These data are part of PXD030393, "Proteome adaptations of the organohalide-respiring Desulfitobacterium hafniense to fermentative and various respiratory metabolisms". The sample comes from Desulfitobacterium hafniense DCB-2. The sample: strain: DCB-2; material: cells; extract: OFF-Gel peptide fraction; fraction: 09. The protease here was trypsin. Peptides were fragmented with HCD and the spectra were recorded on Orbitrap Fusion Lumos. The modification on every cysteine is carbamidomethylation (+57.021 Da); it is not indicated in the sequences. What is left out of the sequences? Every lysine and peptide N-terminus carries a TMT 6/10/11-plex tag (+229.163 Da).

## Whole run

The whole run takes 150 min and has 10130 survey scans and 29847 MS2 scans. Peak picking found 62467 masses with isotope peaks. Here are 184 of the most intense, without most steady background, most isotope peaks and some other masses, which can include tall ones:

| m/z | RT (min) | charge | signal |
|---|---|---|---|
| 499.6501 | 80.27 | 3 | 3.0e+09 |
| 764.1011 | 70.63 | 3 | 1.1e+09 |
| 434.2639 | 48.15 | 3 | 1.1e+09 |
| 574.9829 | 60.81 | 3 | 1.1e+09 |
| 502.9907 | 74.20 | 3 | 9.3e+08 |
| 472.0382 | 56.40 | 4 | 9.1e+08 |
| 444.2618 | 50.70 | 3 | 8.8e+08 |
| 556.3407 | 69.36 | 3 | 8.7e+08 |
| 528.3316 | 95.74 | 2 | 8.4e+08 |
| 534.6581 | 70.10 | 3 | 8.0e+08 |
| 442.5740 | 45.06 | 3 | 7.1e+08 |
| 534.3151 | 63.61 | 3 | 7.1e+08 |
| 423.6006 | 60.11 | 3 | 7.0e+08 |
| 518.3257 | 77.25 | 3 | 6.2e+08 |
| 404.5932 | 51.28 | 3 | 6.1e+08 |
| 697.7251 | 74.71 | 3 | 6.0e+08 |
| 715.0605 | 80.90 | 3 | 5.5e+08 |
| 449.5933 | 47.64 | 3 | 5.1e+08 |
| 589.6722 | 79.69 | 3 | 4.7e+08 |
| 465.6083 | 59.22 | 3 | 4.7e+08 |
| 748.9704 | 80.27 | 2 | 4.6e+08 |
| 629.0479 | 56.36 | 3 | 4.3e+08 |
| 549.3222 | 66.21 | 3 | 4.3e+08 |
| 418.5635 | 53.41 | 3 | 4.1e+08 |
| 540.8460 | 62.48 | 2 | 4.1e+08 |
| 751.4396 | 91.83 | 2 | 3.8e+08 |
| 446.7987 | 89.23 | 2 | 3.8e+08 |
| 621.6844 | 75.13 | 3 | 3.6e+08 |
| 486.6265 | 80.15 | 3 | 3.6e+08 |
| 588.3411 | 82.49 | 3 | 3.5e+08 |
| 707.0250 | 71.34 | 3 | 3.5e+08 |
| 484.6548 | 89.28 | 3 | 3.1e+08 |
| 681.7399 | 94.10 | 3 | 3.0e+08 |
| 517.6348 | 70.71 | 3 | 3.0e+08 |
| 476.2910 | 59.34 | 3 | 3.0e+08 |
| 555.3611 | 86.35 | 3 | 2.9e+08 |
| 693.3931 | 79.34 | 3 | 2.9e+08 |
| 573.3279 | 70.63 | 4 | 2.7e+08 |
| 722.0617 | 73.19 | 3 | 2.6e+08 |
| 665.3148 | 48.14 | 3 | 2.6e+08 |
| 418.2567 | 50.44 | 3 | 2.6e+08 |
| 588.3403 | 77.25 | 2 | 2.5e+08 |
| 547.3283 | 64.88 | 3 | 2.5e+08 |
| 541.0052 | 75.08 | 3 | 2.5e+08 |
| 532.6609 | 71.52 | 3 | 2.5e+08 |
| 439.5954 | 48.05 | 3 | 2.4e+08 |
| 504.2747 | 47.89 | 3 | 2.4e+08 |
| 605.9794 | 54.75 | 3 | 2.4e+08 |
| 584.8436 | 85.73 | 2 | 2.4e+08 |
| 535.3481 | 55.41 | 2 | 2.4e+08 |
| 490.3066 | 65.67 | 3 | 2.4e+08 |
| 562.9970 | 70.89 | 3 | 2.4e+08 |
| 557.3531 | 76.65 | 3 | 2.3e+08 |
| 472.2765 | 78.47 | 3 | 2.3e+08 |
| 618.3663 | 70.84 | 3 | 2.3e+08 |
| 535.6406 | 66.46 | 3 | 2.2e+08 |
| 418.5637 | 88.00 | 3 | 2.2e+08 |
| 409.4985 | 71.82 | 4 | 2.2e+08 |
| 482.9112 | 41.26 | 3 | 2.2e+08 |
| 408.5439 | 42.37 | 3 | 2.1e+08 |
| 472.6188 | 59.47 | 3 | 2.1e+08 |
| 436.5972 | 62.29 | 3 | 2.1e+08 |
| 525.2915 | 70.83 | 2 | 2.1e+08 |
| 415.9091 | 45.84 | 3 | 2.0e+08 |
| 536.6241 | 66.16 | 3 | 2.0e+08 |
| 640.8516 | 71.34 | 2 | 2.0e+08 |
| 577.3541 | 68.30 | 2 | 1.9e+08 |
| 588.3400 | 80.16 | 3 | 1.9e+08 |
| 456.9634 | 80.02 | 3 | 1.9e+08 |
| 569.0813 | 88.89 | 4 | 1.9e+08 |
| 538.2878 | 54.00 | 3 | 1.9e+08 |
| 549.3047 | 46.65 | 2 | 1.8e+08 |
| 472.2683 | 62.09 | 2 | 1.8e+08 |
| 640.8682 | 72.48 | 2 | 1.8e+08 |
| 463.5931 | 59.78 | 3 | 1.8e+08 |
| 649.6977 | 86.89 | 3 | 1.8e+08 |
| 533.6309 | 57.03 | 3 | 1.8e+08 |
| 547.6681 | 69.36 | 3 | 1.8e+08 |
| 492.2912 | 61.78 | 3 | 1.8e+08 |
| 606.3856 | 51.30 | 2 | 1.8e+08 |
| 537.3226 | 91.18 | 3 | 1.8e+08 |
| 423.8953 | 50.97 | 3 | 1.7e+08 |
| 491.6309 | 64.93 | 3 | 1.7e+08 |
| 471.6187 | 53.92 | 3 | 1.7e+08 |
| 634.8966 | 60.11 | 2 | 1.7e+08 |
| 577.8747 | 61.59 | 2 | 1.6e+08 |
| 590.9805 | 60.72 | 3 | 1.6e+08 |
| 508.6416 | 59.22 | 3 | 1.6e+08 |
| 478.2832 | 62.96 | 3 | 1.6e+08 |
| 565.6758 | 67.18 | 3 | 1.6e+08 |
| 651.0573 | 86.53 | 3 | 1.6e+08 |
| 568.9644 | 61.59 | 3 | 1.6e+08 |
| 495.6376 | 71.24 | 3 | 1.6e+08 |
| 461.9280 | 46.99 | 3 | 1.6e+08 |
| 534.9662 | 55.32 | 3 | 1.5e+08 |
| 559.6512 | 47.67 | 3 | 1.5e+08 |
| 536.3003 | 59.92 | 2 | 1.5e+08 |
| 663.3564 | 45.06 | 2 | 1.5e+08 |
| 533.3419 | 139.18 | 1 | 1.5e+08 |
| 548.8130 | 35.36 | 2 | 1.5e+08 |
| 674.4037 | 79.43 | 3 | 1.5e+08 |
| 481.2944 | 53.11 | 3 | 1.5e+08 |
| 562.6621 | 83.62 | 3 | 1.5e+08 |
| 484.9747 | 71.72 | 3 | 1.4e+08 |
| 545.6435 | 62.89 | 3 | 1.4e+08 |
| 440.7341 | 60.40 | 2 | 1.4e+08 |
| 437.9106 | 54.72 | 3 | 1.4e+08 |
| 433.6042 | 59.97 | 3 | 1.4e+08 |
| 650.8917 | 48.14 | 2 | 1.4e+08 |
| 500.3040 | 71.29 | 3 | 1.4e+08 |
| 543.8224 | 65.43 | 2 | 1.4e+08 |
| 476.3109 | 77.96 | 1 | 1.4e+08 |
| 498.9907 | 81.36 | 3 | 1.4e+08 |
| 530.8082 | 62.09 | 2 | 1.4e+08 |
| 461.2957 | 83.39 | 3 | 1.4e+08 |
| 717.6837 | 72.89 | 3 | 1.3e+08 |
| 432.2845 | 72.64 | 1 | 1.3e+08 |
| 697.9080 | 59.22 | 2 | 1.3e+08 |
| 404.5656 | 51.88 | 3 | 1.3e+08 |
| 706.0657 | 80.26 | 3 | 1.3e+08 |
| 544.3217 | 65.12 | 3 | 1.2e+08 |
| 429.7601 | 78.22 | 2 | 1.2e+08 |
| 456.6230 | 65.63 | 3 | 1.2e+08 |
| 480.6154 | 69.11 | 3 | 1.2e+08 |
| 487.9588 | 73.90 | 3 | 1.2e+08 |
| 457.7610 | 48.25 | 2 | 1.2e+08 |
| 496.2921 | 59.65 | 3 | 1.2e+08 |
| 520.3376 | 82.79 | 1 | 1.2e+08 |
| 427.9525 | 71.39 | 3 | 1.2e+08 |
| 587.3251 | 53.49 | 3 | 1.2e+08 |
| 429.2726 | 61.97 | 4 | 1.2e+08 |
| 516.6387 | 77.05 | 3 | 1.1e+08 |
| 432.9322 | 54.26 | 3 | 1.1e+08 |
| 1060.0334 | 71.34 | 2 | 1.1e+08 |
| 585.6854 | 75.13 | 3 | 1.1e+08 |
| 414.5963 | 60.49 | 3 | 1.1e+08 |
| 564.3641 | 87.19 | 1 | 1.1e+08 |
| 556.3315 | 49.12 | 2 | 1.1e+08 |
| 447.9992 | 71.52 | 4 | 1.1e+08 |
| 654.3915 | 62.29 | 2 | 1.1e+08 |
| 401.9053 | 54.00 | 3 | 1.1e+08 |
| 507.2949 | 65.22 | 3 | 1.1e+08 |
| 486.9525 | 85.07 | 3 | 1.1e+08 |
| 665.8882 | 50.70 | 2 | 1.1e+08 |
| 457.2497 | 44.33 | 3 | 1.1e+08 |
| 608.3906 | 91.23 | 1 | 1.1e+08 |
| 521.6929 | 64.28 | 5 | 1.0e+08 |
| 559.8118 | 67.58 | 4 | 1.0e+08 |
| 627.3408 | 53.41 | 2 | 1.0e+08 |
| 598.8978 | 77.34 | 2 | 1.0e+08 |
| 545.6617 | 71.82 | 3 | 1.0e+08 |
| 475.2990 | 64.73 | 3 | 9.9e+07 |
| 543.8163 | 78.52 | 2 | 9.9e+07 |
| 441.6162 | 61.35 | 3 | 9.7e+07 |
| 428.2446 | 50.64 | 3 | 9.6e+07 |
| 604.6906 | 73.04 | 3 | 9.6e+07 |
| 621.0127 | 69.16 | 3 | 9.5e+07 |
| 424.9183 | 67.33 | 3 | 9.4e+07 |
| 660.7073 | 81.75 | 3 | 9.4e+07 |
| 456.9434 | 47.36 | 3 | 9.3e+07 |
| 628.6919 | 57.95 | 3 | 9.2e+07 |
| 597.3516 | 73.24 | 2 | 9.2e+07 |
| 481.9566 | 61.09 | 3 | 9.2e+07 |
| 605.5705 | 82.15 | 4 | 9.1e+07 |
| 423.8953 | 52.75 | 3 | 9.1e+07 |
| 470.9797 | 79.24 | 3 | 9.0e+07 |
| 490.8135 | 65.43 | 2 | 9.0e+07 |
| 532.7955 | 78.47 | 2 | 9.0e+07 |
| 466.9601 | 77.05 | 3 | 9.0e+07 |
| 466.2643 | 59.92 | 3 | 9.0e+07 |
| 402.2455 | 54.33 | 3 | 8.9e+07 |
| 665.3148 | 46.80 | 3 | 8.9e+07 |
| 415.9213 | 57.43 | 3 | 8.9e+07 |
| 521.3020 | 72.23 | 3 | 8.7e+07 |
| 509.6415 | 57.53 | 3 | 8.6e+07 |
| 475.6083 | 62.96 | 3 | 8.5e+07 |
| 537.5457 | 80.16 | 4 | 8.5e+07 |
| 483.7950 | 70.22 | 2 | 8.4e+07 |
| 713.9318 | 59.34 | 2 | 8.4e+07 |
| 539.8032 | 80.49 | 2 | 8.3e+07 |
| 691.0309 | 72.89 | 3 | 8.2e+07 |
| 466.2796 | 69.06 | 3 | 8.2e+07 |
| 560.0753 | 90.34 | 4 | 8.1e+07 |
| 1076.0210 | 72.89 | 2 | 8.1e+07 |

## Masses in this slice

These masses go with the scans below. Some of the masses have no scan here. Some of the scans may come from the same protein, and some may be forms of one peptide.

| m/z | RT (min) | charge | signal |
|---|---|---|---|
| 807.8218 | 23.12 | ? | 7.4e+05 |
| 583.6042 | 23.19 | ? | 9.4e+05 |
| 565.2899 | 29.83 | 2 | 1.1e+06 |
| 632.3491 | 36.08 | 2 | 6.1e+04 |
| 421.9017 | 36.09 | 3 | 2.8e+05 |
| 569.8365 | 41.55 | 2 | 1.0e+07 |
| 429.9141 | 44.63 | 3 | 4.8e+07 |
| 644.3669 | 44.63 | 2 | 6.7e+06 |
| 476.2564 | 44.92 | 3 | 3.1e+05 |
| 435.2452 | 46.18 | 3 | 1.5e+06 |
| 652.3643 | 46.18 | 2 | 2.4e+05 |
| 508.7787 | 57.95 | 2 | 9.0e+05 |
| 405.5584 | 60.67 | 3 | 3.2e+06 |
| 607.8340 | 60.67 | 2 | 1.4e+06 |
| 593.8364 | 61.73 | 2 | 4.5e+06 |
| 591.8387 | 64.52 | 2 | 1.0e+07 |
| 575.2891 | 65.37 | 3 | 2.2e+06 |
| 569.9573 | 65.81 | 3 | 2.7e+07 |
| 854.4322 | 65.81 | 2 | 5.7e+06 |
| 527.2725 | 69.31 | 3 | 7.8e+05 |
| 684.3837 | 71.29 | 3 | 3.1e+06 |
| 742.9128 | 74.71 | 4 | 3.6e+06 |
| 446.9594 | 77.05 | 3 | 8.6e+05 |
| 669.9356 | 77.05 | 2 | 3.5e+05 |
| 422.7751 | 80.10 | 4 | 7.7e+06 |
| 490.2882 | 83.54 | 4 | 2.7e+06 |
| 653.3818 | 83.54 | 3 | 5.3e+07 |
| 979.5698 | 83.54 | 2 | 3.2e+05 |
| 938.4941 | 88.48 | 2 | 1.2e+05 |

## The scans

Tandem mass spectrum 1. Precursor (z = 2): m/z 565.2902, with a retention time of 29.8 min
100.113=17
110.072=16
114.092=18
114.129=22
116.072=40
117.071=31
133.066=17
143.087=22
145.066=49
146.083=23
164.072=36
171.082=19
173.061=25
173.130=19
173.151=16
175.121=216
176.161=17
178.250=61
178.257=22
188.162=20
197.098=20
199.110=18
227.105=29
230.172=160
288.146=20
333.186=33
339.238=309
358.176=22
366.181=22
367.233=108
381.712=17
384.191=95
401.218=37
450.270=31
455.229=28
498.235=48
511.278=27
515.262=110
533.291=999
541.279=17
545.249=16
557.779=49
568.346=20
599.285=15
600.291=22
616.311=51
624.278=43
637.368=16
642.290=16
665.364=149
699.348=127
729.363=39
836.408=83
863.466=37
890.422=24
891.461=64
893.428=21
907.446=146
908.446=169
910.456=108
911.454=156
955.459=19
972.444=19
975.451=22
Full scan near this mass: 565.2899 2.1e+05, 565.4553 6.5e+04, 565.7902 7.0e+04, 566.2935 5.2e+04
Leading candidate: HM[Oxidation]TNPER
Estimated probability: 0.99
Source protein: CoA-substrate-specific enzyme activase (Dhaf_2933, B8FYN3)
Ions assigned:
- 175.12: y1 +R
- 401.22: y3 +PE
- 515.26: y4 +N
- 616.31: y5 +T
- 367.23: b1 +H
- 729.36: b4 +M[Oxidation]TN
- 955.46: b6 +PE
- 384.19: y3-NH3
- 498.24: y4-NH3
- 599.29: y5-NH3
- 699.35: y6-CH4SO
- 450.27: b2-CH4SO
- 665.36: b4-CH4SO
- 891.46: b6-CH4SO
- 339.24: a1
- 533.29: precursor-CH4SO++
- 110.07: imm. H
- 230.17: cleaved tag

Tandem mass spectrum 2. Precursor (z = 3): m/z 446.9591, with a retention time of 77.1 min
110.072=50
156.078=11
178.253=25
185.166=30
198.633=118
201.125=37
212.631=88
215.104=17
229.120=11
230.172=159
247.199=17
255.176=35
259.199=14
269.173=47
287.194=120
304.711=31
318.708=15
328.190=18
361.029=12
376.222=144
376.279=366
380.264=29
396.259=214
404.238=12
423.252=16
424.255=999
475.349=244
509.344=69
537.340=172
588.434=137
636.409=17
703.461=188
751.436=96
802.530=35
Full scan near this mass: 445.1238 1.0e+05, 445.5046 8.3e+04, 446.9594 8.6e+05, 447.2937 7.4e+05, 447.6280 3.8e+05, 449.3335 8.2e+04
Leading candidate: GHIVDLVK
Estimated probability: 0.99
Source protein: CoA-substrate-specific enzyme activase (Dhaf_2933, B8FYN3)
Ions assigned:
- 376.28: y1 +K
- 475.35: y2 +V
- 588.43: y3 +L
- 703.46: y4 +D
- 802.53: y5 +V
- 287.19: b1 +G
- 424.26: b2 +H
- 212.63: b2++
- 537.34: b3 +I
- 269.17: b3++
- 636.41: b4 +V
- 318.71: b4++
- 751.44: b5 +D
- 376.22: b5++
- 259.20: a1
- 396.26: a2
- 509.34: a3
- 201.13: int DL-CO
- 215.10: int VD
- 229.12: int DL
- 328.19: int IVD
- 110.07: imm. H
- 230.17: cleaved tag

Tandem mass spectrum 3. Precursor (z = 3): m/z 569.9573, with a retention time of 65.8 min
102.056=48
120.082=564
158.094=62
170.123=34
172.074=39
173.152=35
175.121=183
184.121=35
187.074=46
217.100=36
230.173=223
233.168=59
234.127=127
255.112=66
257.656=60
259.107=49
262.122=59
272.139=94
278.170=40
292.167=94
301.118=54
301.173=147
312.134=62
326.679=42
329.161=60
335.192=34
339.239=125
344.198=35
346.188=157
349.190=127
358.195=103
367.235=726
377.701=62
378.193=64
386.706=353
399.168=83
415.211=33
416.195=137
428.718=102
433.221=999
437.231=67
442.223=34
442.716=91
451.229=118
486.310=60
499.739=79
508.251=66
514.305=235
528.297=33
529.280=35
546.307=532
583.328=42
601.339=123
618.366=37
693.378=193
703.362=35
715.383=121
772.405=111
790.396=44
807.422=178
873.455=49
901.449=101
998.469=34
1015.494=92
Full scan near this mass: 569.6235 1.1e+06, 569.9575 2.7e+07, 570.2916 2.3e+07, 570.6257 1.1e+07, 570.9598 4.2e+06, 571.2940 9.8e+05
Leading candidate: HFSNGENFISGNR
Estimated probability: 0.99
Source protein: CoA-substrate-specific enzyme activase (Dhaf_2933, B8FYN3)
Ions assigned:
- 175.12: y1 +R
- 346.19: y3 +GN
- 433.22: y4 +S
- 546.31: y5 +I
- 693.38: y6 +F
- 807.42: y7 +N
- 367.24: b1 +H
- 184.12: b1++
- 514.31: b2 +F
- 257.66: b2++
- 601.34: b3 +S
- 301.17: b3++
- 715.38: b4 +N
- 358.20: b4++
- 772.41: b5 +G
- 386.71: b5++
- 901.45: b6 +E
- 451.23: b6++
- 1015.49: b7 +N
- 508.25: b7++
- 158.09: y1-NH3
- 272.14: y2-NH3
- 329.16: y3-NH3
- 415.21: y4-H2O
- 416.20: y4-NH3
- 528.30: y5-H2O
- 529.28: y5-NH3
- 790.40: y7-NH3
- 583.33: b3-H2O
- 292.17: b3-H2O++
- 349.19: b4-H2O++
- 377.70: b5-H2O++
- 378.19: b5-NH3++
- 442.22: b6-H2O++
- 442.72: b6-NH3++
- 998.47: b7-NH3
- 499.74: b7-NH3++
- 339.24: a1
- 486.31: a2
- 873.46: a6
- 172.07: int NG
- 187.07: int GE
- 234.13: int NF-CO
- 259.11: int SNG
- 262.12: int NF
- 301.12: int NGE
- 102.06: imm. E
- 120.08: imm. F
- 230.17: cleaved tag

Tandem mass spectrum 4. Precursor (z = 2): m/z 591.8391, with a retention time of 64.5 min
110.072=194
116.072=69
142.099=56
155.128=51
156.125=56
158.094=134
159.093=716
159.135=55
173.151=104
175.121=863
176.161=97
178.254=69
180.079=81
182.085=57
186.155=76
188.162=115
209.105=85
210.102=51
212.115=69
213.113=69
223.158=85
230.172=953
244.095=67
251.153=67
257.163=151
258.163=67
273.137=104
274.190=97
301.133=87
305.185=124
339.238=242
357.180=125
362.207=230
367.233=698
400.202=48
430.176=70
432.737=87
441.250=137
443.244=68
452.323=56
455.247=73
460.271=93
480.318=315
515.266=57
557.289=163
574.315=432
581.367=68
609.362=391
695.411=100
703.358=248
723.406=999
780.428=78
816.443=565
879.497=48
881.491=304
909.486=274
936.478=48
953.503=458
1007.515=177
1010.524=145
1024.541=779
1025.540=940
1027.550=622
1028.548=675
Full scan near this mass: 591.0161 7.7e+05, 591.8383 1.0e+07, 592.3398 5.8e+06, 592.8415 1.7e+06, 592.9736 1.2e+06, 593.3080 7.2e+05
Leading candidate: HIENWVR
Estimated probability: 0.99
Source protein: Bifunctional protein GlmU (glmU, B8FY55)
Ions assigned:
- 175.12: y1 +R
- 274.19: y2 +V
- 460.27: y3 +W
- 574.32: y4 +N
- 703.36: y5 +E
- 816.44: y6 +I
- 367.23: b1 +H
- 480.32: b2 +I
- 609.36: b3 +E
- 723.41: b4 +N
- 362.21: b4++
- 909.49: b5 +W
- 455.25: b5++
- 158.09: y1-NH3
- 257.16: y2-NH3
- 443.24: y3-NH3
- 557.29: y4-NH3
- 339.24: a1
- 452.32: a2
- 581.37: a3
- 695.41: a4
- 881.49: a5
- 244.10: int EN
- 273.14: int NW-CO
- 301.13: int NW
- 357.18: int IEN
- 400.20: int NWV
- 430.18: int ENW
- 110.07: imm. H
- 159.09: imm. W
- 230.17: cleaved tag

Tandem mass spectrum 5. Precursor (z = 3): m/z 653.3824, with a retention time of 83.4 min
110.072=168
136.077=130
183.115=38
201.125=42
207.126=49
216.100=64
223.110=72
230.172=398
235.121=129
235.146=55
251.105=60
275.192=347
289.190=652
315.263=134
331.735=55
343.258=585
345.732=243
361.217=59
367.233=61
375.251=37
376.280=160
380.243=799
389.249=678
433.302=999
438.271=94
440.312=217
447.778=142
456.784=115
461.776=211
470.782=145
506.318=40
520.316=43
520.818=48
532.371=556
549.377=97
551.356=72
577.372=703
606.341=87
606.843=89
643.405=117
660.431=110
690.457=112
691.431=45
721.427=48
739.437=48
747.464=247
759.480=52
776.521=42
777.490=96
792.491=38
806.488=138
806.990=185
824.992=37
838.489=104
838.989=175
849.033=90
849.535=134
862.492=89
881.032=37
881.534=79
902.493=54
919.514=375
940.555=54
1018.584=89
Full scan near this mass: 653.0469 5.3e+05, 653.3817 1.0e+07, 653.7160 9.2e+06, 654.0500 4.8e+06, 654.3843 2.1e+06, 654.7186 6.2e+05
Leading candidate: IPHLSYVGDSQVGK
Estimated probability: 0.99
Source protein: Bifunctional protein GlmU (glmU, B8FY55)
Ions assigned:
- 376.28: y1 +K
- 433.30: y2 +G
- 532.37: y3 +V
- 660.43: y4 +Q
- 747.46: y5 +S
- 862.49: y6 +D
- 919.51: y7 +G
- 1018.58: y8 +V
- 343.26: b1 +I
- 440.31: b2 +P
- 577.37: b3 +H
- 289.19: b3++
- 690.46: b4 +L
- 345.73: b4++
- 777.49: b5 +S
- 389.25: b5++
- 940.56: b6 +Y
- 470.78: b6++
- 520.32: b7++ +V
- 606.34: b9++ +GD
- 643.41: y4-NH3
- 902.49: y7-NH3
- 759.48: b5-H2O
- 380.24: b5-H2O++
- 461.78: b6-H2O++
- 315.26: a1
- 549.38: a3
- 183.12: int LS-H2O
- 201.13: int LS
- 207.13: int PH-CO
- 216.10: int SQ
- 223.11: int SY-CO
- 235.12: int PH
- 251.11: int SY
- 110.07: imm. H
- 136.08: imm. Y
- 230.17: cleaved tag
- 520.82: b7++ isotope
- 606.84: b9++ isotope

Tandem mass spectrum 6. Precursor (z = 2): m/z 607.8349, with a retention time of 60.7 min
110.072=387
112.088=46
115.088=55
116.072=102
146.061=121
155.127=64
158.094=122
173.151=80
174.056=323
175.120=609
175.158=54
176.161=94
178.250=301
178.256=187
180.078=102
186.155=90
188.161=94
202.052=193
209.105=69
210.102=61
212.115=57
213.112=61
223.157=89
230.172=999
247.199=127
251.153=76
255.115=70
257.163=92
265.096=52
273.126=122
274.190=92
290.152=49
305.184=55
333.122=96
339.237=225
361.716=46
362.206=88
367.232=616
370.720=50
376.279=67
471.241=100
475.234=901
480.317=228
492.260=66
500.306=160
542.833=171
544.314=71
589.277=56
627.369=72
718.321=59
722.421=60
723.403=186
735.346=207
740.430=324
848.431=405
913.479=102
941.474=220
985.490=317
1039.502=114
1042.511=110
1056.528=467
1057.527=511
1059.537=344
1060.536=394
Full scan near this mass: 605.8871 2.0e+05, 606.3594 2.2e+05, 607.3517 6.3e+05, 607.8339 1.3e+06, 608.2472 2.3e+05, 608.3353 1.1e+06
Compared with scan 4, this peptide measures about 31.99 Da heavier. The peaks in common include that scan's b1, b2, b4, b4++, y1 and y2. Moved by the same mass, divided by the ion's charge: scan 4's b5 to 941.47, b5++ to 471.24, y3 to 492.26, y5 to 735.35, y6 to 848.43.
Leading candidate: HIENW[Dioxidation]VR
Estimated probability: 0.90
Source protein: Bifunctional protein GlmU (glmU, B8FY55)
Ions assigned:
- 175.12: y1 +R
- 274.19: y2 +V
- 492.26: y3 +W[Dioxidation]
- 735.35: y5 +EN
- 848.43: y6 +I
- 367.23: b1 +H
- 480.32: b2 +I
- 723.40: b4 +EN
- 362.21: b4++
- 941.47: b5 +W[Dioxidation]
- 471.24: b5++
- 158.09: y1-NH3
- 257.16: y2-NH3
- 475.23: y3-NH3
- 589.28: y4-NH3
- 718.32: y5-NH3
- 339.24: a1
- 913.48: a5
- 110.07: imm. H
- 112.09: imm. R-NH3
- 230.17: cleaved tag

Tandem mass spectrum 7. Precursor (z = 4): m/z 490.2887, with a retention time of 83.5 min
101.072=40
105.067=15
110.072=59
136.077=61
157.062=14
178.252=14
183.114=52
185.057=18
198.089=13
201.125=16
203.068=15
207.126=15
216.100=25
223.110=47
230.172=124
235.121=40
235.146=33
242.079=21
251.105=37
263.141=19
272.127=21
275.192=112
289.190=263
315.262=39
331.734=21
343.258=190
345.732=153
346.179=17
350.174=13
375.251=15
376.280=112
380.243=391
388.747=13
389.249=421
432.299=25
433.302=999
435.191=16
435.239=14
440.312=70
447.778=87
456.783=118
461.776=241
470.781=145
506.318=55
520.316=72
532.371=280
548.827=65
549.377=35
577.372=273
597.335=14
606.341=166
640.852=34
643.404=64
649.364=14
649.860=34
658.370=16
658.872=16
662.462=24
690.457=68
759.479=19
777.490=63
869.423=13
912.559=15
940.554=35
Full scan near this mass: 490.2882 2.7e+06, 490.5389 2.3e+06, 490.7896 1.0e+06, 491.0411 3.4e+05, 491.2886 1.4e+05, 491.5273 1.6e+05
Same neutral mass as scan 5, at another charge and at about the same time. Recurring here: that scan's b5++, b6, b6++, b7++, b9++, y1, y2 and y3.
Leading candidate: IPHLSYVGDSQVGK
Estimated probability: 0.99
Source protein: Bifunctional protein GlmU (glmU, B8FY55)
Ions assigned:
- 376.28: y1 +K
- 433.30: y2 +G
- 532.37: y3 +V
- 343.26: b1 +I
- 440.31: b2 +P
- 577.37: b3 +H
- 289.19: b3++
- 690.46: b4 +L
- 345.73: b4++
- 777.49: b5 +S
- 389.25: b5++
- 940.55: b6 +Y
- 470.78: b6++
- 520.32: b7++ +V
- 548.83: b8++ +G
- 606.34: b9++ +D
- 649.86: b10++ +S
- 643.40: y4-NH3
- 759.48: b5-H2O
- 380.24: b5-H2O++
- 461.78: b6-H2O++
- 597.34: b9-H2O++
- 640.85: b10-H2O++
- 315.26: a1
- 549.38: a3
- 662.46: a4
- 912.56: a6
- 183.11: int LS-H2O
- 185.06: int DS-H2O
- 198.09: int SQ-H2O
- 201.13: int LS
- 203.07: int DS
- 207.13: int PH-CO
- 216.10: int SQ
- 223.11: int SY-CO
- 235.12: int PH
- 235.15: int YV-CO
- 251.11: int SY
- 263.14: int YV
- 272.13: int VGD
- 350.17: int SYV
- 435.19: int YVGD
- 435.24: int PHLS
- 101.07: imm. Q
- 110.07: imm. H
- 136.08: imm. Y
- 230.17: cleaved tag

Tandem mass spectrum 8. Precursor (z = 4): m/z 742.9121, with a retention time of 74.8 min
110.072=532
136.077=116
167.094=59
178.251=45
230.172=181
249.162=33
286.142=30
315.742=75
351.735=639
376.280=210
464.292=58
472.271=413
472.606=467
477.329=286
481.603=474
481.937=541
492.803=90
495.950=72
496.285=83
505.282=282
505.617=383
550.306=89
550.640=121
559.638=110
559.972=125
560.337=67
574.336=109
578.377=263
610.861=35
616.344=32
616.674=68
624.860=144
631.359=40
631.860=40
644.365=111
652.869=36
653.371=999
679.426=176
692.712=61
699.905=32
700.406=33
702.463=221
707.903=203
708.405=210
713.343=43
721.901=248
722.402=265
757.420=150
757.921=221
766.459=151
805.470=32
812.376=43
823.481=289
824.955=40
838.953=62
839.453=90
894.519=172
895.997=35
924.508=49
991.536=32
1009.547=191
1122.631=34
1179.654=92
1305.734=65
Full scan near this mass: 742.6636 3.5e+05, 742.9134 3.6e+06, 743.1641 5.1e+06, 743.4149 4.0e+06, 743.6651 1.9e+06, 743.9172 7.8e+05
Leading candidate: KDPQGYTGHAYLGIDAGSTTTK
Estimated probability: 0.99
Source protein: CoA-substrate-specific enzyme activase (Dhaf_2933, B8FYN3)
Ions assigned:
- 376.28: y1 +K
- 477.33: y2 +T
- 578.38: y3 +T
- 679.43: y4 +T
- 766.46: y5 +S
- 823.48: y6 +G
- 894.52: y7 +A
- 1009.55: y8 +D
- 1122.63: y9 +I
- 1179.65: y10 +G
- 702.46: b2 +KD
- 351.74: b2++
- 464.29: b4++ +PQ
- 492.80: b5++ +G
- 574.34: b6++ +Y
- 624.86: b7++ +T
- 1305.73: b8 +G
- 653.37: b8++
- 721.90: b9++ +H
- 481.60: b9+++
- 757.42: b10++ +A
- 505.28: b10+++
- 838.95: b11++ +Y
- 559.64: b11+++
- 616.34: b13+++ +LG
- 805.47: y6-H2O
- 991.54: y8-H2O
- 644.37: b8-H2O++
- 286.14: int GID
- 110.07: imm. H
- 136.08: imm. Y
- 230.17: cleaved tag
- 481.94: b9+++ isotope
- 505.62: b10+++ isotope
- 559.97: b11+++ isotope
- 616.67: b13+++ isotope
- 722.40: b9++ isotope
- 757.92: b10++ isotope
- 839.45: b11++ isotope

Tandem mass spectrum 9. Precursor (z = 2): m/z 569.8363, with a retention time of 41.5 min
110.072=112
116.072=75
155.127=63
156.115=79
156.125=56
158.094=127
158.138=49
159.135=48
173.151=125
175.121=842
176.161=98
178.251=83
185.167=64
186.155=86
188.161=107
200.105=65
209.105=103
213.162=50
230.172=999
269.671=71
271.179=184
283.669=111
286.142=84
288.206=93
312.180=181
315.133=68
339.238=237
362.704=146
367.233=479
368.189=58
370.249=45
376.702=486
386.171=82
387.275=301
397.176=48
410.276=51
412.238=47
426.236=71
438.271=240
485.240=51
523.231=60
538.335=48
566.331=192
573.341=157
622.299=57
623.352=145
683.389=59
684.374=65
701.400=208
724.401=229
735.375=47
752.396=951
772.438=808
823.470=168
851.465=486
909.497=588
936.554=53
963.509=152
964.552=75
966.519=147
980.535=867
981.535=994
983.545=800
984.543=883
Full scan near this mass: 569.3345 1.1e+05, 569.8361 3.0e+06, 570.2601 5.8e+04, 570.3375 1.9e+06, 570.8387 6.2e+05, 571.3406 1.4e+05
Leading candidate: HAQGEVIR
Estimated probability: 0.99
Source protein: Bifunctional protein GlmU (glmU, B8FY55)
Ions assigned:
- 175.12: y1 +R
- 288.21: y2 +I
- 387.28: y3 +V
- 573.34: y5 +GE
- 701.40: y6 +Q
- 772.44: y7 +A
- 367.23: b1 +H
- 438.27: b2 +A
- 566.33: b3 +Q
- 623.35: b4 +G
- 312.18: b4++
- 752.40: b5 +E
- 376.70: b5++
- 851.47: b6 +V
- 426.24: b6++
- 964.55: b7 +I
- 158.09: y1-NH3
- 271.18: y2-NH3
- 370.25: y3-NH3
- 683.39: y6-H2O
- 684.37: y6-NH3
- 735.38: b5-NH3
- 368.19: b5-NH3++
- 339.24: a1
- 410.28: a2
- 538.34: a3
- 724.40: a5
- 823.47: a6
- 936.55: a7
- 185.17: int VI-CO
- 200.11: int AQ
- 213.16: int VI
- 286.14: int GEV
- 315.13: int QGE
- 386.17: int AQGE
- 110.07: imm. H
- 230.17: cleaved tag

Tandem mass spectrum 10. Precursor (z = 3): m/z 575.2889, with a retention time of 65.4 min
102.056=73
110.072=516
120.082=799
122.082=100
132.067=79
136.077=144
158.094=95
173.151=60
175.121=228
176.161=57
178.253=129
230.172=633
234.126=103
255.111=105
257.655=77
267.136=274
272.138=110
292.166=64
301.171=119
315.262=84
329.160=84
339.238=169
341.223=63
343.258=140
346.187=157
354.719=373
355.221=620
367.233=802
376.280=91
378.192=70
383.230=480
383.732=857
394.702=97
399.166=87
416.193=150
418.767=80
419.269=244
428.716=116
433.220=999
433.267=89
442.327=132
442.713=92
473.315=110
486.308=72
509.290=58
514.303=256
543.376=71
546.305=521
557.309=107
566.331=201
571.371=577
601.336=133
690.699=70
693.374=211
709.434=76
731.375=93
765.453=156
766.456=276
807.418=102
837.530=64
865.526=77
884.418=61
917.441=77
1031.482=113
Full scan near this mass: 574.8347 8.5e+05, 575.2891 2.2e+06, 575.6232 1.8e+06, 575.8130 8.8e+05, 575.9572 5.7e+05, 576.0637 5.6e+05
Leading candidate: not identified

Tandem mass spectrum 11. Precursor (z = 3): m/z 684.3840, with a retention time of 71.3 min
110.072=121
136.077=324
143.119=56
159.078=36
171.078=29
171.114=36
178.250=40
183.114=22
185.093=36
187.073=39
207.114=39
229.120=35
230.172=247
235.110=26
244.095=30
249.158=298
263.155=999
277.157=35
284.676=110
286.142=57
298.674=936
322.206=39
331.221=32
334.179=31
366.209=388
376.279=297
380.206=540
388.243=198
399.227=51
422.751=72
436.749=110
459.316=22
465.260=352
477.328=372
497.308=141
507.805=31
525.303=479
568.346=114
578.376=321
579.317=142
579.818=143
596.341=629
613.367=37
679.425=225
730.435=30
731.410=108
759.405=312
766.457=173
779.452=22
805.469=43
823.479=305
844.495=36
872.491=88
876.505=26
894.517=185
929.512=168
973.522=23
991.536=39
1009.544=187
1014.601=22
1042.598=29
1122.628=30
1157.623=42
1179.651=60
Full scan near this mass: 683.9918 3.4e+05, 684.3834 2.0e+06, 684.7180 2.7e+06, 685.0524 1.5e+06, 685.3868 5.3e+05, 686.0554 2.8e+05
Relative to scan 8, this peptide measures about 917.49 Da lighter. Recurring here: scan 8's y3, y4, y5, y6, y7, y8, y9 and y10. Shifted by that mass, divided by the ion's charge: that scan's b8 to 388.24 (b2 here), b9++ to 263.16 (b3++ here), b10++ to 298.67 (b4++ here), b11++ to 380.21 (b5++ here).
Leading candidate: TGHAYLGIDAGSTTTK
Estimated probability: 0.99
Source protein: CoA-substrate-specific enzyme activase (Dhaf_2933, B8FYN3)
Ions assigned:
- 376.28: y1 +K
- 477.33: y2 +T
- 578.38: y3 +T
- 679.43: y4 +T
- 766.46: y5 +S
- 823.48: y6 +G
- 894.52: y7 +A
- 1009.54: y8 +D
- 1122.63: y9 +I
- 1179.65: y10 +G
- 331.22: b1 +T
- 388.24: b2 +G
- 525.30: b3 +H
- 263.16: b3++
- 596.34: b4 +A
- 298.67: b4++
- 759.41: b5 +Y
- 380.21: b5++
- 872.49: b6 +L
- 436.75: b6++
- 929.51: b7 +G
- 465.26: b7++
- 1042.60: b8 +I
- 1157.62: b9 +D
- 579.32: b9++
- 459.32: y2-H2O
- 805.47: y6-H2O
- 876.51: y7-H2O
- 991.54: y8-H2O
- 497.31: a3
- 568.35: a4
- 731.41: a5
- 844.50: a6
- 1014.60: a8
- 143.12: int LG-CO
- 159.08: int DA-CO
- 171.11: int LG
- 187.07: int DA
- 207.11: int AY-CO
- 229.12: int ID
- 235.11: int AY
- 244.10: int DAG
- 277.16: int YL
- 286.14: int GID
- 334.18: int YLG
- 399.23: int LGID
- 110.07: imm. H
- 136.08: imm. Y
- 230.17: cleaved tag
- 579.82: b9++ isotope

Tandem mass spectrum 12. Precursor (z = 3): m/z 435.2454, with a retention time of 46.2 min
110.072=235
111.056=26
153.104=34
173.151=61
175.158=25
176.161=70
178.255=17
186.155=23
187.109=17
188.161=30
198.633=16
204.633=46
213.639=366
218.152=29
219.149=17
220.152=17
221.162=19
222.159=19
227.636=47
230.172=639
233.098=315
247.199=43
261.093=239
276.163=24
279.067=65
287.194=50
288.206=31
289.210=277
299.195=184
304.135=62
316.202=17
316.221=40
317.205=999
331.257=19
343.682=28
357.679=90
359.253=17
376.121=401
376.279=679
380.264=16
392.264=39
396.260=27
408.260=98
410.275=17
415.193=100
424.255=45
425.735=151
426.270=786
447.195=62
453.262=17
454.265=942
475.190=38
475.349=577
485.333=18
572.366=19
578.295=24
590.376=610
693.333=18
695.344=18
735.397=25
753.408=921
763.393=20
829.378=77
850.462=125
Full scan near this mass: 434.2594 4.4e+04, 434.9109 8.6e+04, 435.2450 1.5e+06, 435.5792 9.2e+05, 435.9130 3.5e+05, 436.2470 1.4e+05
Leading candidate: SHPM[Dioxidation]DVK
Estimated probability: 0.90
Source protein: Peptidase M42 family protein (Dhaf_2766, B8FX71)
Ions assigned:
- 376.28: y1 +K
- 475.35: y2 +V
- 590.38: y3 +D
- 753.41: y4 +M[Dioxidation]
- 850.46: y5 +P
- 425.74: y5++
- 317.21: b1 +S
- 454.27: b2 +H
- 227.64: b2++
- 276.16: b3++ +P
- 357.68: b4++ +M[Dioxidation]
- 829.38: b5 +D
- 415.19: b5++
- 359.25: y1-NH3
- 572.37: y3-H2O
- 735.40: y4-H2O
- 289.21: a1
- 426.27: a2
- 233.10: int PM[Dioxidation]-CO
- 261.09: int PM[Dioxidation]
- 279.07: int M[Dioxidation]D
- 376.12: int PM[Dioxidation]D
- 475.19: int PM[Dioxidation]DV
- 110.07: imm. H
- 230.17: cleaved tag

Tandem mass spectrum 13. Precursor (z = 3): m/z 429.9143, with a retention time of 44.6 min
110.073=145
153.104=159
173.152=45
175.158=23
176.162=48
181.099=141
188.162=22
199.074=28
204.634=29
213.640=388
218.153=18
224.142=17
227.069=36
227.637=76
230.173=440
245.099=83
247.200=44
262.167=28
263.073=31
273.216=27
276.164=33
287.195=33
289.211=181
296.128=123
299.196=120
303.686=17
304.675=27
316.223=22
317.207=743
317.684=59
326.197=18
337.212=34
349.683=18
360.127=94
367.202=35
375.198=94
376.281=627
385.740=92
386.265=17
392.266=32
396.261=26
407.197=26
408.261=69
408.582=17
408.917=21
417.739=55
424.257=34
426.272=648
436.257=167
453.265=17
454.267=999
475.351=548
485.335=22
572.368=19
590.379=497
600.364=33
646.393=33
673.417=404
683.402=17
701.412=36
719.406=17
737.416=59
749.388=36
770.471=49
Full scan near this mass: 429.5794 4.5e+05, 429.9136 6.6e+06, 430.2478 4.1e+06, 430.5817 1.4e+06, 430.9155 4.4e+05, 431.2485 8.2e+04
Against scan 12, the neutral mass is about 15.99 Da lighter. Shared peaks include scan 12's b1, b2, b2++, b3++, y1, y2 and y3. Shifted by that mass, divided by the ion's charge: that scan's b4++ to 349.68, b5++ to 407.20, y4 to 737.42, y5++ to 417.74.
Leading candidate: SHPM[Oxidation]DVK
Estimated probability: 0.99
Source protein: Peptidase M42 family protein (Dhaf_2766, B8FX71)
Ions assigned:
- 376.28: y1 +K
- 475.35: y2 +V
- 590.38: y3 +D
- 737.42: y4 +M[Oxidation]
- 417.74: y5++ +P
- 317.21: b1 +S
- 454.27: b2 +H
- 227.64: b2++
- 276.16: b3++ +P
- 349.68: b4++ +M[Oxidation]
- 407.20: b5++ +D
- 572.37: y3-H2O
- 673.42: y4-CH4SO
- 719.41: y4-H2O
- 770.47: y5-CH4SO
- 385.74: y5-CH4SO++
- 436.26: b2-H2O
- 749.39: b5-CH4SO
- 289.21: a1
- 426.27: a2
- 408.58: precursor-CH4SO+++
- 245.10: int PM[Oxidation]
- 263.07: int M[Oxidation]D
- 360.13: int PM[Oxidation]D
- 110.07: imm. H
- 230.17: cleaved tag
- 408.92: precursor-CH4SO+++ isotope

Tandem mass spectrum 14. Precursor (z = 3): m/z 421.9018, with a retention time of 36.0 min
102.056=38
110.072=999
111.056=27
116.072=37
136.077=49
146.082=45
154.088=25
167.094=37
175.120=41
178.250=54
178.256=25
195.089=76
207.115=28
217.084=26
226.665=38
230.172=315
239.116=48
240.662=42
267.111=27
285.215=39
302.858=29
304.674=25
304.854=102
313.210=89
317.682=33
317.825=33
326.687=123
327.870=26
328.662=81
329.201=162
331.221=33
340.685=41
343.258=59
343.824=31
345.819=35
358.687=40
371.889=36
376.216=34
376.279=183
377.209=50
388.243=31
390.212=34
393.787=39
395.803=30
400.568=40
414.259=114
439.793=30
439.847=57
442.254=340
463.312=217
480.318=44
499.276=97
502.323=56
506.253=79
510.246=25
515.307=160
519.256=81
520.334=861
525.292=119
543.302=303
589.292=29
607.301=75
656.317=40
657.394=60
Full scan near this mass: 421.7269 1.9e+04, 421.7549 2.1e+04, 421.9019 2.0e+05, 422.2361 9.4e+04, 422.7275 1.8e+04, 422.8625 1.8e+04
Leading candidate: M[Oxidation]ETHGSK
Estimated probability: 0.99
Source protein: CoA-substrate-specific enzyme activase (Dhaf_2933, B8FYN3)
Ions assigned:
- 376.28: y1 +K
- 463.31: y2 +S
- 520.33: y3 +G
- 657.39: y4 +H
- 329.20: y4++
- 377.21: b1 +M[Oxidation]
- 506.25: b2 +E
- 607.30: b3 +T
- 502.32: y3-H2O
- 442.25: b2-CH4SO
- 543.30: b3-CH4SO
- 589.29: b3-H2O
- 400.57: precursor-CH4SO+++
- 167.09: int HG-CO
- 195.09: int HG
- 239.12: int TH
- 102.06: imm. E
- 110.07: imm. H
- 230.17: cleaved tag

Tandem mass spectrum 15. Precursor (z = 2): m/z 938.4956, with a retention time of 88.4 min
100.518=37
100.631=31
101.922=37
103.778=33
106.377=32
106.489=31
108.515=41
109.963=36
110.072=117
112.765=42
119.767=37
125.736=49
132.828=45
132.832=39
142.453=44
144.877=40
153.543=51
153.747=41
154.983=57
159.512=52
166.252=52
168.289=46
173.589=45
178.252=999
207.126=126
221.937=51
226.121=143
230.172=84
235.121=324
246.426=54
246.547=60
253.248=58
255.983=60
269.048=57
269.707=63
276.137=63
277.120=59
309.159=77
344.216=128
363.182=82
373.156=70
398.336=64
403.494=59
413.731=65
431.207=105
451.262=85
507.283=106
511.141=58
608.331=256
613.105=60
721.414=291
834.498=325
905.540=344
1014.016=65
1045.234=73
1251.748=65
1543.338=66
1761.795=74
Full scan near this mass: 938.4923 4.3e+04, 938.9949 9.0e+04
Leading candidate: NYTIIAPQM[Oxidation]APHQF
Estimated probability: 0.90
Source protein: CoA-substrate-specific enzyme activase (Dhaf_2933, B8FYN3)
Ions assigned:
- 431.21: y3 +HQF
- 344.22: b1 +N
- 507.28: b2 +Y
- 608.33: b3 +T
- 721.41: b4 +I
- 834.50: b5 +I
- 905.54: b6 +A
- 276.14: y2-H2O
- 277.12: y2-NH3
- 363.18: int PHQ
- 373.16: int PQM[Oxidation]
- 110.07: imm. H
- 230.17: cleaved tag

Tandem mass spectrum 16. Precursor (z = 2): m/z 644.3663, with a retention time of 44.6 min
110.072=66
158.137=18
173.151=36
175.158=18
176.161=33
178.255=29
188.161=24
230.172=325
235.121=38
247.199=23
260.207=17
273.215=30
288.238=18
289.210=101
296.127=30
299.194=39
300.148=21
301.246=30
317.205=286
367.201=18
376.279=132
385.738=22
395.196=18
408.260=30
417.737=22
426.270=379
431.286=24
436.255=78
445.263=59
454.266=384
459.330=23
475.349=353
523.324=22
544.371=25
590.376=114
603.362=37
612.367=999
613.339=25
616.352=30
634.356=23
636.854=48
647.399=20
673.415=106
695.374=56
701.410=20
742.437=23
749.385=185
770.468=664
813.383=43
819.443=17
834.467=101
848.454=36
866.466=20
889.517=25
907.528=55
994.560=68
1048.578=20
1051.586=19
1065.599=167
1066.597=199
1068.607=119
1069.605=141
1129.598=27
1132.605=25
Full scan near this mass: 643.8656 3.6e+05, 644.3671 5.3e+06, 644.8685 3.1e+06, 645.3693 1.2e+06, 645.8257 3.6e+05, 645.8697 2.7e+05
The same neutral mass as scan 13, in a different charge state and at about the same time. The peaks in common include that scan's b1, b2, y1, y2, y3 and y5++.
Leading candidate: SHPM[Oxidation]DVK
Estimated probability: 0.99
Source protein: Peptidase M42 family protein (Dhaf_2766, B8FX71)
Ions assigned:
- 376.28: y1 +K
- 475.35: y2 +V
- 590.38: y3 +D
- 834.47: y5 +PM[Oxidation]
- 417.74: y5++
- 317.21: b1 +S
- 454.27: b2 +H
- 813.38: b5 +PM[Oxidation]D
- 673.42: y4-CH4SO
- 770.47: y5-CH4SO
- 385.74: y5-CH4SO++
- 907.53: y6-CH4SO
- 436.26: b2-H2O
- 634.36: b4-CH4SO
- 749.39: b5-CH4SO
- 848.45: b6-CH4SO
- 289.21: a1
- 426.27: a2
- 523.32: a3
- 612.37: precursor-CH4SO++
- 110.07: imm. H
- 230.17: cleaved tag

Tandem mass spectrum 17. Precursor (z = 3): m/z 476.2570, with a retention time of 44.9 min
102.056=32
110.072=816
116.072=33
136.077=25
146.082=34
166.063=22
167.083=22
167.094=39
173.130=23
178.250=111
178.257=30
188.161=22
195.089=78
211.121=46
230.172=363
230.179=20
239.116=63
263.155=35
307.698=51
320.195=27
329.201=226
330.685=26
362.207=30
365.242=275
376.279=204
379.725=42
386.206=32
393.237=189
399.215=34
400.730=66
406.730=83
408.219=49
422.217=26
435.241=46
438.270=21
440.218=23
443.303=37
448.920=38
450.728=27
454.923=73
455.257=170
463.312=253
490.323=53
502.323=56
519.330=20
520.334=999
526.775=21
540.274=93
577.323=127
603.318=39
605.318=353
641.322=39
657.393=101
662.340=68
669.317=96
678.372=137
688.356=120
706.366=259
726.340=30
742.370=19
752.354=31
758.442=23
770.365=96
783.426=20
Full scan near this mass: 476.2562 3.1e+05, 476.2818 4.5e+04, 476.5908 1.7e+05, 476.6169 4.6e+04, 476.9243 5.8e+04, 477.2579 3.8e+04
Against scan 14, this peptide measures about 163.07 Da heavier. Shared peaks include that scan's y1, y2, y3, y4 and y4++. Moved by the same mass: scan 14's b1 to 540.27 (b2 here), b2 to 669.32 (b3 here), b3 to 770.37 (b4 here).
Leading candidate: YM[Oxidation]ETHGSK
Estimated probability: 0.99
Source protein: CoA-substrate-specific enzyme activase (Dhaf_2933, B8FYN3)
Ions assigned:
- 376.28: y1 +K
- 463.31: y2 +S
- 520.33: y3 +G
- 657.39: y4 +H
- 329.20: y4++
- 758.44: y5 +T
- 379.73: y5++
- 393.24: b1 +Y
- 540.27: b2 +M[Oxidation]
- 669.32: b3 +E
- 770.37: b4 +T
- 502.32: y3-H2O
- 320.20: y4-H2O++
- 435.24: y6-H2O++
- 605.32: b3-CH4SO
- 706.37: b4-CH4SO
- 752.35: b4-H2O
- 365.24: a1
- 641.32: a3
- 742.37: a4
- 454.92: precursor-CH4SO+++
- 167.09: int HG-CO
- 195.09: int HG
- 211.12: int TH-CO
- 239.12: int TH
- 102.06: imm. E
- 110.07: imm. H
- 136.08: imm. Y
- 230.17: cleaved tag

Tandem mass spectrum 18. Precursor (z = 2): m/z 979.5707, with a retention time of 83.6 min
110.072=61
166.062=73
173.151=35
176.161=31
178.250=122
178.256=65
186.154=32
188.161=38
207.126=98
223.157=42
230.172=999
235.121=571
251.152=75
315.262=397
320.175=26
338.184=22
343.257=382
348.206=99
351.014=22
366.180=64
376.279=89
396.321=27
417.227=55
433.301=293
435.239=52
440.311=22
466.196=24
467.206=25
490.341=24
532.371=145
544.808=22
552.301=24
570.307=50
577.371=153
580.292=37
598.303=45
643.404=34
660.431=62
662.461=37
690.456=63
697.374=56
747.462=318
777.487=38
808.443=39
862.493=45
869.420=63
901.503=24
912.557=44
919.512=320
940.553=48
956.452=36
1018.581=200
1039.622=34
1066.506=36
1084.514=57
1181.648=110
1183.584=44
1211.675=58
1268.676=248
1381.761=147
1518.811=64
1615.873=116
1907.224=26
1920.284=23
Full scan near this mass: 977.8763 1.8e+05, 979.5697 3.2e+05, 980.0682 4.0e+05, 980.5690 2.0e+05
Same neutral mass as scan 7, at another charge and at about the same time. The peaks in common include that scan's b2, b3, b4, b5, b6, y1, y2 and y3.
Leading candidate: IPHLSYVGDSQVGK
Estimated probability: 0.99
Source protein: Bifunctional protein GlmU (glmU, B8FY55)
Ions assigned:
- 376.28: y1 +K
- 433.30: y2 +G
- 532.37: y3 +V
- 660.43: y4 +Q
- 747.46: y5 +S
- 862.49: y6 +D
- 919.51: y7 +G
- 1018.58: y8 +V
- 1181.65: y9 +Y
- 1268.68: y10 +S
- 1381.76: y11 +L
- 1518.81: y12 +H
- 1615.87: y13 +P
- 808.44: y13++
- 343.26: b1 +I
- 440.31: b2 +P
- 577.37: b3 +H
- 690.46: b4 +L
- 777.49: b5 +S
- 940.55: b6 +Y
- 1039.62: b7 +V
- 1211.68: b9 +GD
- 643.40: y4-NH3
- 901.50: y7-H2O
- 315.26: a1
- 662.46: a4
- 912.56: a6
- 207.13: int PH-CO
- 223.16: int HL-CO
- 235.12: int PH
- 251.15: int HL
- 320.18: int HLS-H2O
- 338.18: int HLS
- 348.21: int PHL
- 435.24: int PHLS
- 598.30: int PHLSY
- 697.37: int PHLSYV
- 110.07: imm. H
- 230.17: cleaved tag

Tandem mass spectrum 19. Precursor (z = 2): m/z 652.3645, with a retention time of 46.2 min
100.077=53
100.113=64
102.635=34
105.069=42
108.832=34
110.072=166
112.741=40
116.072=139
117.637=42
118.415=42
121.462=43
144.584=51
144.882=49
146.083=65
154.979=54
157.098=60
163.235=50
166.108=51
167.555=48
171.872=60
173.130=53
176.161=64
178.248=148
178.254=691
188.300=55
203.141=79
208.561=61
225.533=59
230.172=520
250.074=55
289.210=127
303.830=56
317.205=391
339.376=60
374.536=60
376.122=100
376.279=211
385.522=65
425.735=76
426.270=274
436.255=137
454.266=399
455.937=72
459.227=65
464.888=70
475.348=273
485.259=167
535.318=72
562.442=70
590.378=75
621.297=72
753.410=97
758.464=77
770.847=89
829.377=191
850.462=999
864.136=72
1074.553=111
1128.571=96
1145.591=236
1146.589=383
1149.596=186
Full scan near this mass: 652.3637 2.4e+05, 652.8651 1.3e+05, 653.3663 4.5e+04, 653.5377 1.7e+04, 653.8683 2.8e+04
Same neutral mass as scan 12, at another charge and at about the same time. Recurring here: that scan's b2, b5, y1, y2, y3, y4, y5 and y5++.
Leading candidate: SHPM[Dioxidation]DVK
Estimated probability: 0.90
Source protein: Peptidase M42 family protein (Dhaf_2766, B8FX71)
Ions assigned:
- 376.28: y1 +K
- 475.35: y2 +V
- 590.38: y3 +D
- 753.41: y4 +M[Dioxidation]
- 850.46: y5 +P
- 425.74: y5++
- 317.21: b1 +S
- 454.27: b2 +H
- 829.38: b5 +PM[Dioxidation]D
- 485.26: y6-H2O++
- 436.26: b2-H2O
- 289.21: a1
- 426.27: a2
- 376.12: int PM[Dioxidation]D
- 110.07: imm. H
- 230.17: cleaved tag

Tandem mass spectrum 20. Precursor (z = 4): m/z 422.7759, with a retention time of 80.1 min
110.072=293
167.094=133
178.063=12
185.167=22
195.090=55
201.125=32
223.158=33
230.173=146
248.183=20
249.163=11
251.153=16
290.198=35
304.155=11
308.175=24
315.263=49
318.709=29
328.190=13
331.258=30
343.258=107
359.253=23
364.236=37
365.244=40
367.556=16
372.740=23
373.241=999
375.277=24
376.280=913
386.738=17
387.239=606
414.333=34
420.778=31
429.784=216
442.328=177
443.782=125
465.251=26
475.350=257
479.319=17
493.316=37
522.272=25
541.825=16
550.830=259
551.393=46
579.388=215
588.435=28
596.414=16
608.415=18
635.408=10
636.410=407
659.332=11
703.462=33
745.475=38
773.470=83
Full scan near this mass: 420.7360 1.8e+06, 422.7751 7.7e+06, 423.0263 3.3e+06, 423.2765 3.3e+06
Compared with scan 2, the neutral mass is about 349.22 Da heavier. The peaks in common include scan 2's y1, y2, y3 and y4. Moved by the same mass, divided by the ion's charge: scan 2's b1 to 636.41 (b4 here), b2 to 773.47 (b5 here), b2++ to 387.24 (b5++ here), b3++ to 443.78 (b6++ here), b4++ to 493.32 (b7++ here).
Leading candidate: LVHGHIVDLVK
Estimated probability: 0.99
Source protein: CoA-substrate-specific enzyme activase (Dhaf_2933, B8FYN3)
Ions assigned:
- 376.28: y1 +K
- 475.35: y2 +V
- 588.44: y3 +L
- 703.46: y4 +D
- 343.26: b1 +L
- 442.33: b2 +V
- 579.39: b3 +H
- 290.20: b3++
- 636.41: b4 +G
- 318.71: b4++
- 773.47: b5 +H
- 387.24: b5++
- 443.78: b6++ +I
- 493.32: b7++ +V
- 550.83: b8++ +D
- 367.56: b8+++
- 359.25: y1-NH3
- 541.83: b8-H2O++
- 315.26: a1
- 414.33: a2
- 551.39: a3
- 608.42: a4
- 745.48: a5
- 167.09: int HG-CO
- 195.09: int HG
- 223.16: int HI-CO
- 251.15: int HI
- 308.18: int GHI
- 328.19: int IVD
- 465.25: int HIVD
- 110.07: imm. H
- 230.17: cleaved tag

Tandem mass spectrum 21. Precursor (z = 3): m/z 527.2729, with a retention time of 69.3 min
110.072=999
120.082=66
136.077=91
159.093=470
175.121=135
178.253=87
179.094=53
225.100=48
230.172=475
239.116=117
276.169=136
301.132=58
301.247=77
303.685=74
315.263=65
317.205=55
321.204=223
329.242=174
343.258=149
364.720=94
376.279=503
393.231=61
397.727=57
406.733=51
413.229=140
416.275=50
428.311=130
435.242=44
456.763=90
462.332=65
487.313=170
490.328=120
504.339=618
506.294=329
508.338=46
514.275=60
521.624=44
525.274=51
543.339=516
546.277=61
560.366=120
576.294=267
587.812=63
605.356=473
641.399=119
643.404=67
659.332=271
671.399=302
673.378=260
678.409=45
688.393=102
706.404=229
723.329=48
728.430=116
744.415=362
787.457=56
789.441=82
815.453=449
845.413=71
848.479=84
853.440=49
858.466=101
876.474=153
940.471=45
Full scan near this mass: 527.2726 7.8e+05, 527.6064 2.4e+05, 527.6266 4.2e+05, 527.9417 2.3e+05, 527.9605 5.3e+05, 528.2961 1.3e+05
Leading candidate: VVDQWM[Oxidation]YHTR
Estimated probability: 0.99
Source protein: CoA-substrate-specific enzyme activase (Dhaf_2933, B8FYN3)
Ions assigned:
- 175.12: y1 +R
- 276.17: y2 +T
- 413.23: y3 +H
- 576.29: y4 +Y
- 723.33: y5 +M[Oxidation]
- 329.24: b1 +V
- 428.31: b2 +V
- 543.34: b3 +D
- 671.40: b4 +Q
- 659.33: y5-CH4SO
- 845.41: y6-CH4SO
- 301.25: a1
- 643.40: a4
- 110.07: imm. H
- 136.08: imm. Y
- 159.09: imm. W
- 230.17: cleaved tag

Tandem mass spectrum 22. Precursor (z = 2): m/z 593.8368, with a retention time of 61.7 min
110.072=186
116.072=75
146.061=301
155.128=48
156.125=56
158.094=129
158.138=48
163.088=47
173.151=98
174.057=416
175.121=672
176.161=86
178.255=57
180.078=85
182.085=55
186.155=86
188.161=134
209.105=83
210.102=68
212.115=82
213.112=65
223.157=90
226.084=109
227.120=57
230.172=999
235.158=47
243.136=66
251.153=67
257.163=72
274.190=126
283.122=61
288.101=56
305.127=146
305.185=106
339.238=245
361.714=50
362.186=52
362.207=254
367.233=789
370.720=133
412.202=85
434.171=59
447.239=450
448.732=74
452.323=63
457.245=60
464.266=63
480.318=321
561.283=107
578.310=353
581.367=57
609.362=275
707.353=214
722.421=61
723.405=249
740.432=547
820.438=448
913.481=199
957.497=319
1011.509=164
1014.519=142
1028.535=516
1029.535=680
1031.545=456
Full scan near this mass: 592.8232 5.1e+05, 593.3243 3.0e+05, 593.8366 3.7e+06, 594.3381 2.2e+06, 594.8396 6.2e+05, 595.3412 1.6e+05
Against scan 4, the neutral mass is about 4.00 Da heavier. The peaks in common include scan 4's b1, b2, b3, b4, b4++, y1 and y2. Shifted by that mass, divided by the ion's charge: scan 4's b5 to 913.48, b5++ to 457.25, y3 to 464.27, y4 to 578.31, y5 to 707.35.
Leading candidate: HIENW[Trp->Kynurenin]VR
Estimated probability: 0.90
Source protein: Bifunctional protein GlmU (glmU, B8FY55)
Ions assigned:
- 175.12: y1 +R
- 274.19: y2 +V
- 464.27: y3 +W[Trp->Kynurenin]
- 578.31: y4 +N
- 707.35: y5 +E
- 820.44: y6 +I
- 367.23: b1 +H
- 480.32: b2 +I
- 609.36: b3 +E
- 723.41: b4 +N
- 362.21: b4++
- 913.48: b5 +W[Trp->Kynurenin]
- 457.25: b5++
- 158.09: y1-NH3
- 257.16: y2-NH3
- 447.24: y3-NH3
- 561.28: y4-NH3
- 448.73: b5-NH3++
- 339.24: a1
- 452.32: a2
- 581.37: a3
- 243.14: int IE
- 305.13: int NW[Trp->Kynurenin]
- 434.17: int ENW[Trp->Kynurenin]
- 110.07: imm. H
- 230.17: cleaved tag

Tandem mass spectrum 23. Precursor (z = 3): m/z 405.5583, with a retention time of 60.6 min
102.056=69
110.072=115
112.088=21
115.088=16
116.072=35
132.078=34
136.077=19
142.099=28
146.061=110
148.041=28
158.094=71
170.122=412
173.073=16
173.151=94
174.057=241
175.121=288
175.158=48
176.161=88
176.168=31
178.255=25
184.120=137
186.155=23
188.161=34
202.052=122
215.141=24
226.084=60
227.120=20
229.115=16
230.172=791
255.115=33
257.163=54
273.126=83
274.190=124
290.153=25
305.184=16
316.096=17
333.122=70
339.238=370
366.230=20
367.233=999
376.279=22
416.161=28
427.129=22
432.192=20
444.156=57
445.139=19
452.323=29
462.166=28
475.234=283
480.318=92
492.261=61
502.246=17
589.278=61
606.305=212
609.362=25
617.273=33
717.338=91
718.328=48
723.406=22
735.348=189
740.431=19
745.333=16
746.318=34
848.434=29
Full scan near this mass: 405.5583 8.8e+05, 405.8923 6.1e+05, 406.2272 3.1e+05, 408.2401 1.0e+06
Same neutral mass as scan 6, at another charge and at about the same time. Recurring here: that scan's b1, b2, b4, y1, y2, y3, y5 and y6.
Leading candidate: HIENW[Dioxidation]VR
Estimated probability: 0.90
Source protein: Bifunctional protein GlmU (glmU, B8FY55)
Ions assigned:
- 175.12: y1 +R
- 274.19: y2 +V
- 492.26: y3 +W[Dioxidation]
- 606.31: y4 +N
- 735.35: y5 +E
- 848.43: y6 +I
- 367.23: b1 +H
- 184.12: b1++
- 480.32: b2 +I
- 609.36: b3 +E
- 305.18: b3++
- 723.41: b4 +N
- 158.09: y1-NH3
- 257.16: y2-NH3
- 475.23: y3-NH3
- 589.28: y4-NH3
- 717.34: y5-H2O
- 718.33: y5-NH3
- 339.24: a1
- 452.32: a2
- 333.12: int NW[Dioxidation]
- 432.19: int NW[Dioxidation]V
- 444.16: int ENW[Dioxidation]-H2O
- 462.17: int ENW[Dioxidation]
- 102.06: imm. E
- 110.07: imm. H
- 112.09: imm. R-NH3
- 230.17: cleaved tag

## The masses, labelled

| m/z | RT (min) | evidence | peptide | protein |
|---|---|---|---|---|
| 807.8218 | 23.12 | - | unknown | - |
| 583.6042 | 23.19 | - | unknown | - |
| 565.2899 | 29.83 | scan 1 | HM[Oxidation]TNPER | CoA-substrate-specific enzyme activase (B8FYN3) |
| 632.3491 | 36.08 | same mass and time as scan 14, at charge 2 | M[Oxidation]ETHGSK | CoA-substrate-specific enzyme activase (B8FYN3) |
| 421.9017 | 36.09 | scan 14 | M[Oxidation]ETHGSK | CoA-substrate-specific enzyme activase (B8FYN3) |
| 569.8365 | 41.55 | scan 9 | HAQGEVIR | glmU |
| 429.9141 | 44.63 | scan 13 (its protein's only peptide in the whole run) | SHPM[Oxidation]DVK | Peptidase M42 family protein (B8FX71) (rests on one peptide) |
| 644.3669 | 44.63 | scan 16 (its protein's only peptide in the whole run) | SHPM[Oxidation]DVK | Peptidase M42 family protein (B8FX71) (rests on one peptide) |
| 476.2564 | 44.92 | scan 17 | YM[Oxidation]ETHGSK | CoA-substrate-specific enzyme activase (B8FYN3) |
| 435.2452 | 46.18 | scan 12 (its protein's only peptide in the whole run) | SHPM[Dioxidation]DVK | Peptidase M42 family protein (B8FX71) (rests on one peptide) |
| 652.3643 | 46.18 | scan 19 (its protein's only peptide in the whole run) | SHPM[Dioxidation]DVK | Peptidase M42 family protein (B8FX71) (rests on one peptide) |
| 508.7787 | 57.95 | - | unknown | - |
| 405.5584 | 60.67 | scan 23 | HIENW[Dioxidation]VR | glmU |
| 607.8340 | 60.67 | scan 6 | HIENW[Dioxidation]VR | glmU |
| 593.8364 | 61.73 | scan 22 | HIENW[Trp->Kynurenin]VR | glmU |
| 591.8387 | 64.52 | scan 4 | HIENWVR | glmU |
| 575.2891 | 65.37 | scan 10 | unknown | - |
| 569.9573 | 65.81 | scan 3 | HFSNGENFISGNR | CoA-substrate-specific enzyme activase (B8FYN3) |
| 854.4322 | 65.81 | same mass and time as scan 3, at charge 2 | HFSNGENFISGNR | CoA-substrate-specific enzyme activase (B8FYN3) |
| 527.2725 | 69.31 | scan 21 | VVDQWM[Oxidation]YHTR | CoA-substrate-specific enzyme activase (B8FYN3) |
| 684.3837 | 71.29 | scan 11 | TGHAYLGIDAGSTTTK | CoA-substrate-specific enzyme activase (B8FYN3) |
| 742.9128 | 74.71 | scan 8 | KDPQGYTGHAYLGIDAGSTTTK | CoA-substrate-specific enzyme activase (B8FYN3) |
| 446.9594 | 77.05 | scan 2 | GHIVDLVK | CoA-substrate-specific enzyme activase (B8FYN3) |
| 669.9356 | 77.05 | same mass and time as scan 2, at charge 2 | GHIVDLVK | CoA-substrate-specific enzyme activase (B8FYN3) |
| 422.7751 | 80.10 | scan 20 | LVHGHIVDLVK | CoA-substrate-specific enzyme activase (B8FYN3) |
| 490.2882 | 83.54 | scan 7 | IPHLSYVGDSQVGK | glmU |
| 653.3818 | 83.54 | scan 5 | IPHLSYVGDSQVGK | glmU |
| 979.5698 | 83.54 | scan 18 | IPHLSYVGDSQVGK | glmU |
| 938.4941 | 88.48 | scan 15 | NYTIIAPQM[Oxidation]APHQF | CoA-substrate-specific enzyme activase (B8FYN3) |

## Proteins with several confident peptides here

- Scans 1, 2, 3, 8, 11, 14, 15, 17, 20 and 21: 10 peptides of CoA-substrate-specific enzyme activase (Dhaf_2933, B8FYN3). These scans cover residues 311-332, 619-631, 727-737, 848-855, 893-899, 903-912 and 1011-1024 of its 1415 residues.
- Scans 4, 5, 6, 7, 9, 18, 22 and 23: 3 peptides of Bifunctional protein GlmU (glmU, B8FY55). These scans cover residues 205-212, 359-372 and 443-449 of its 453 residues.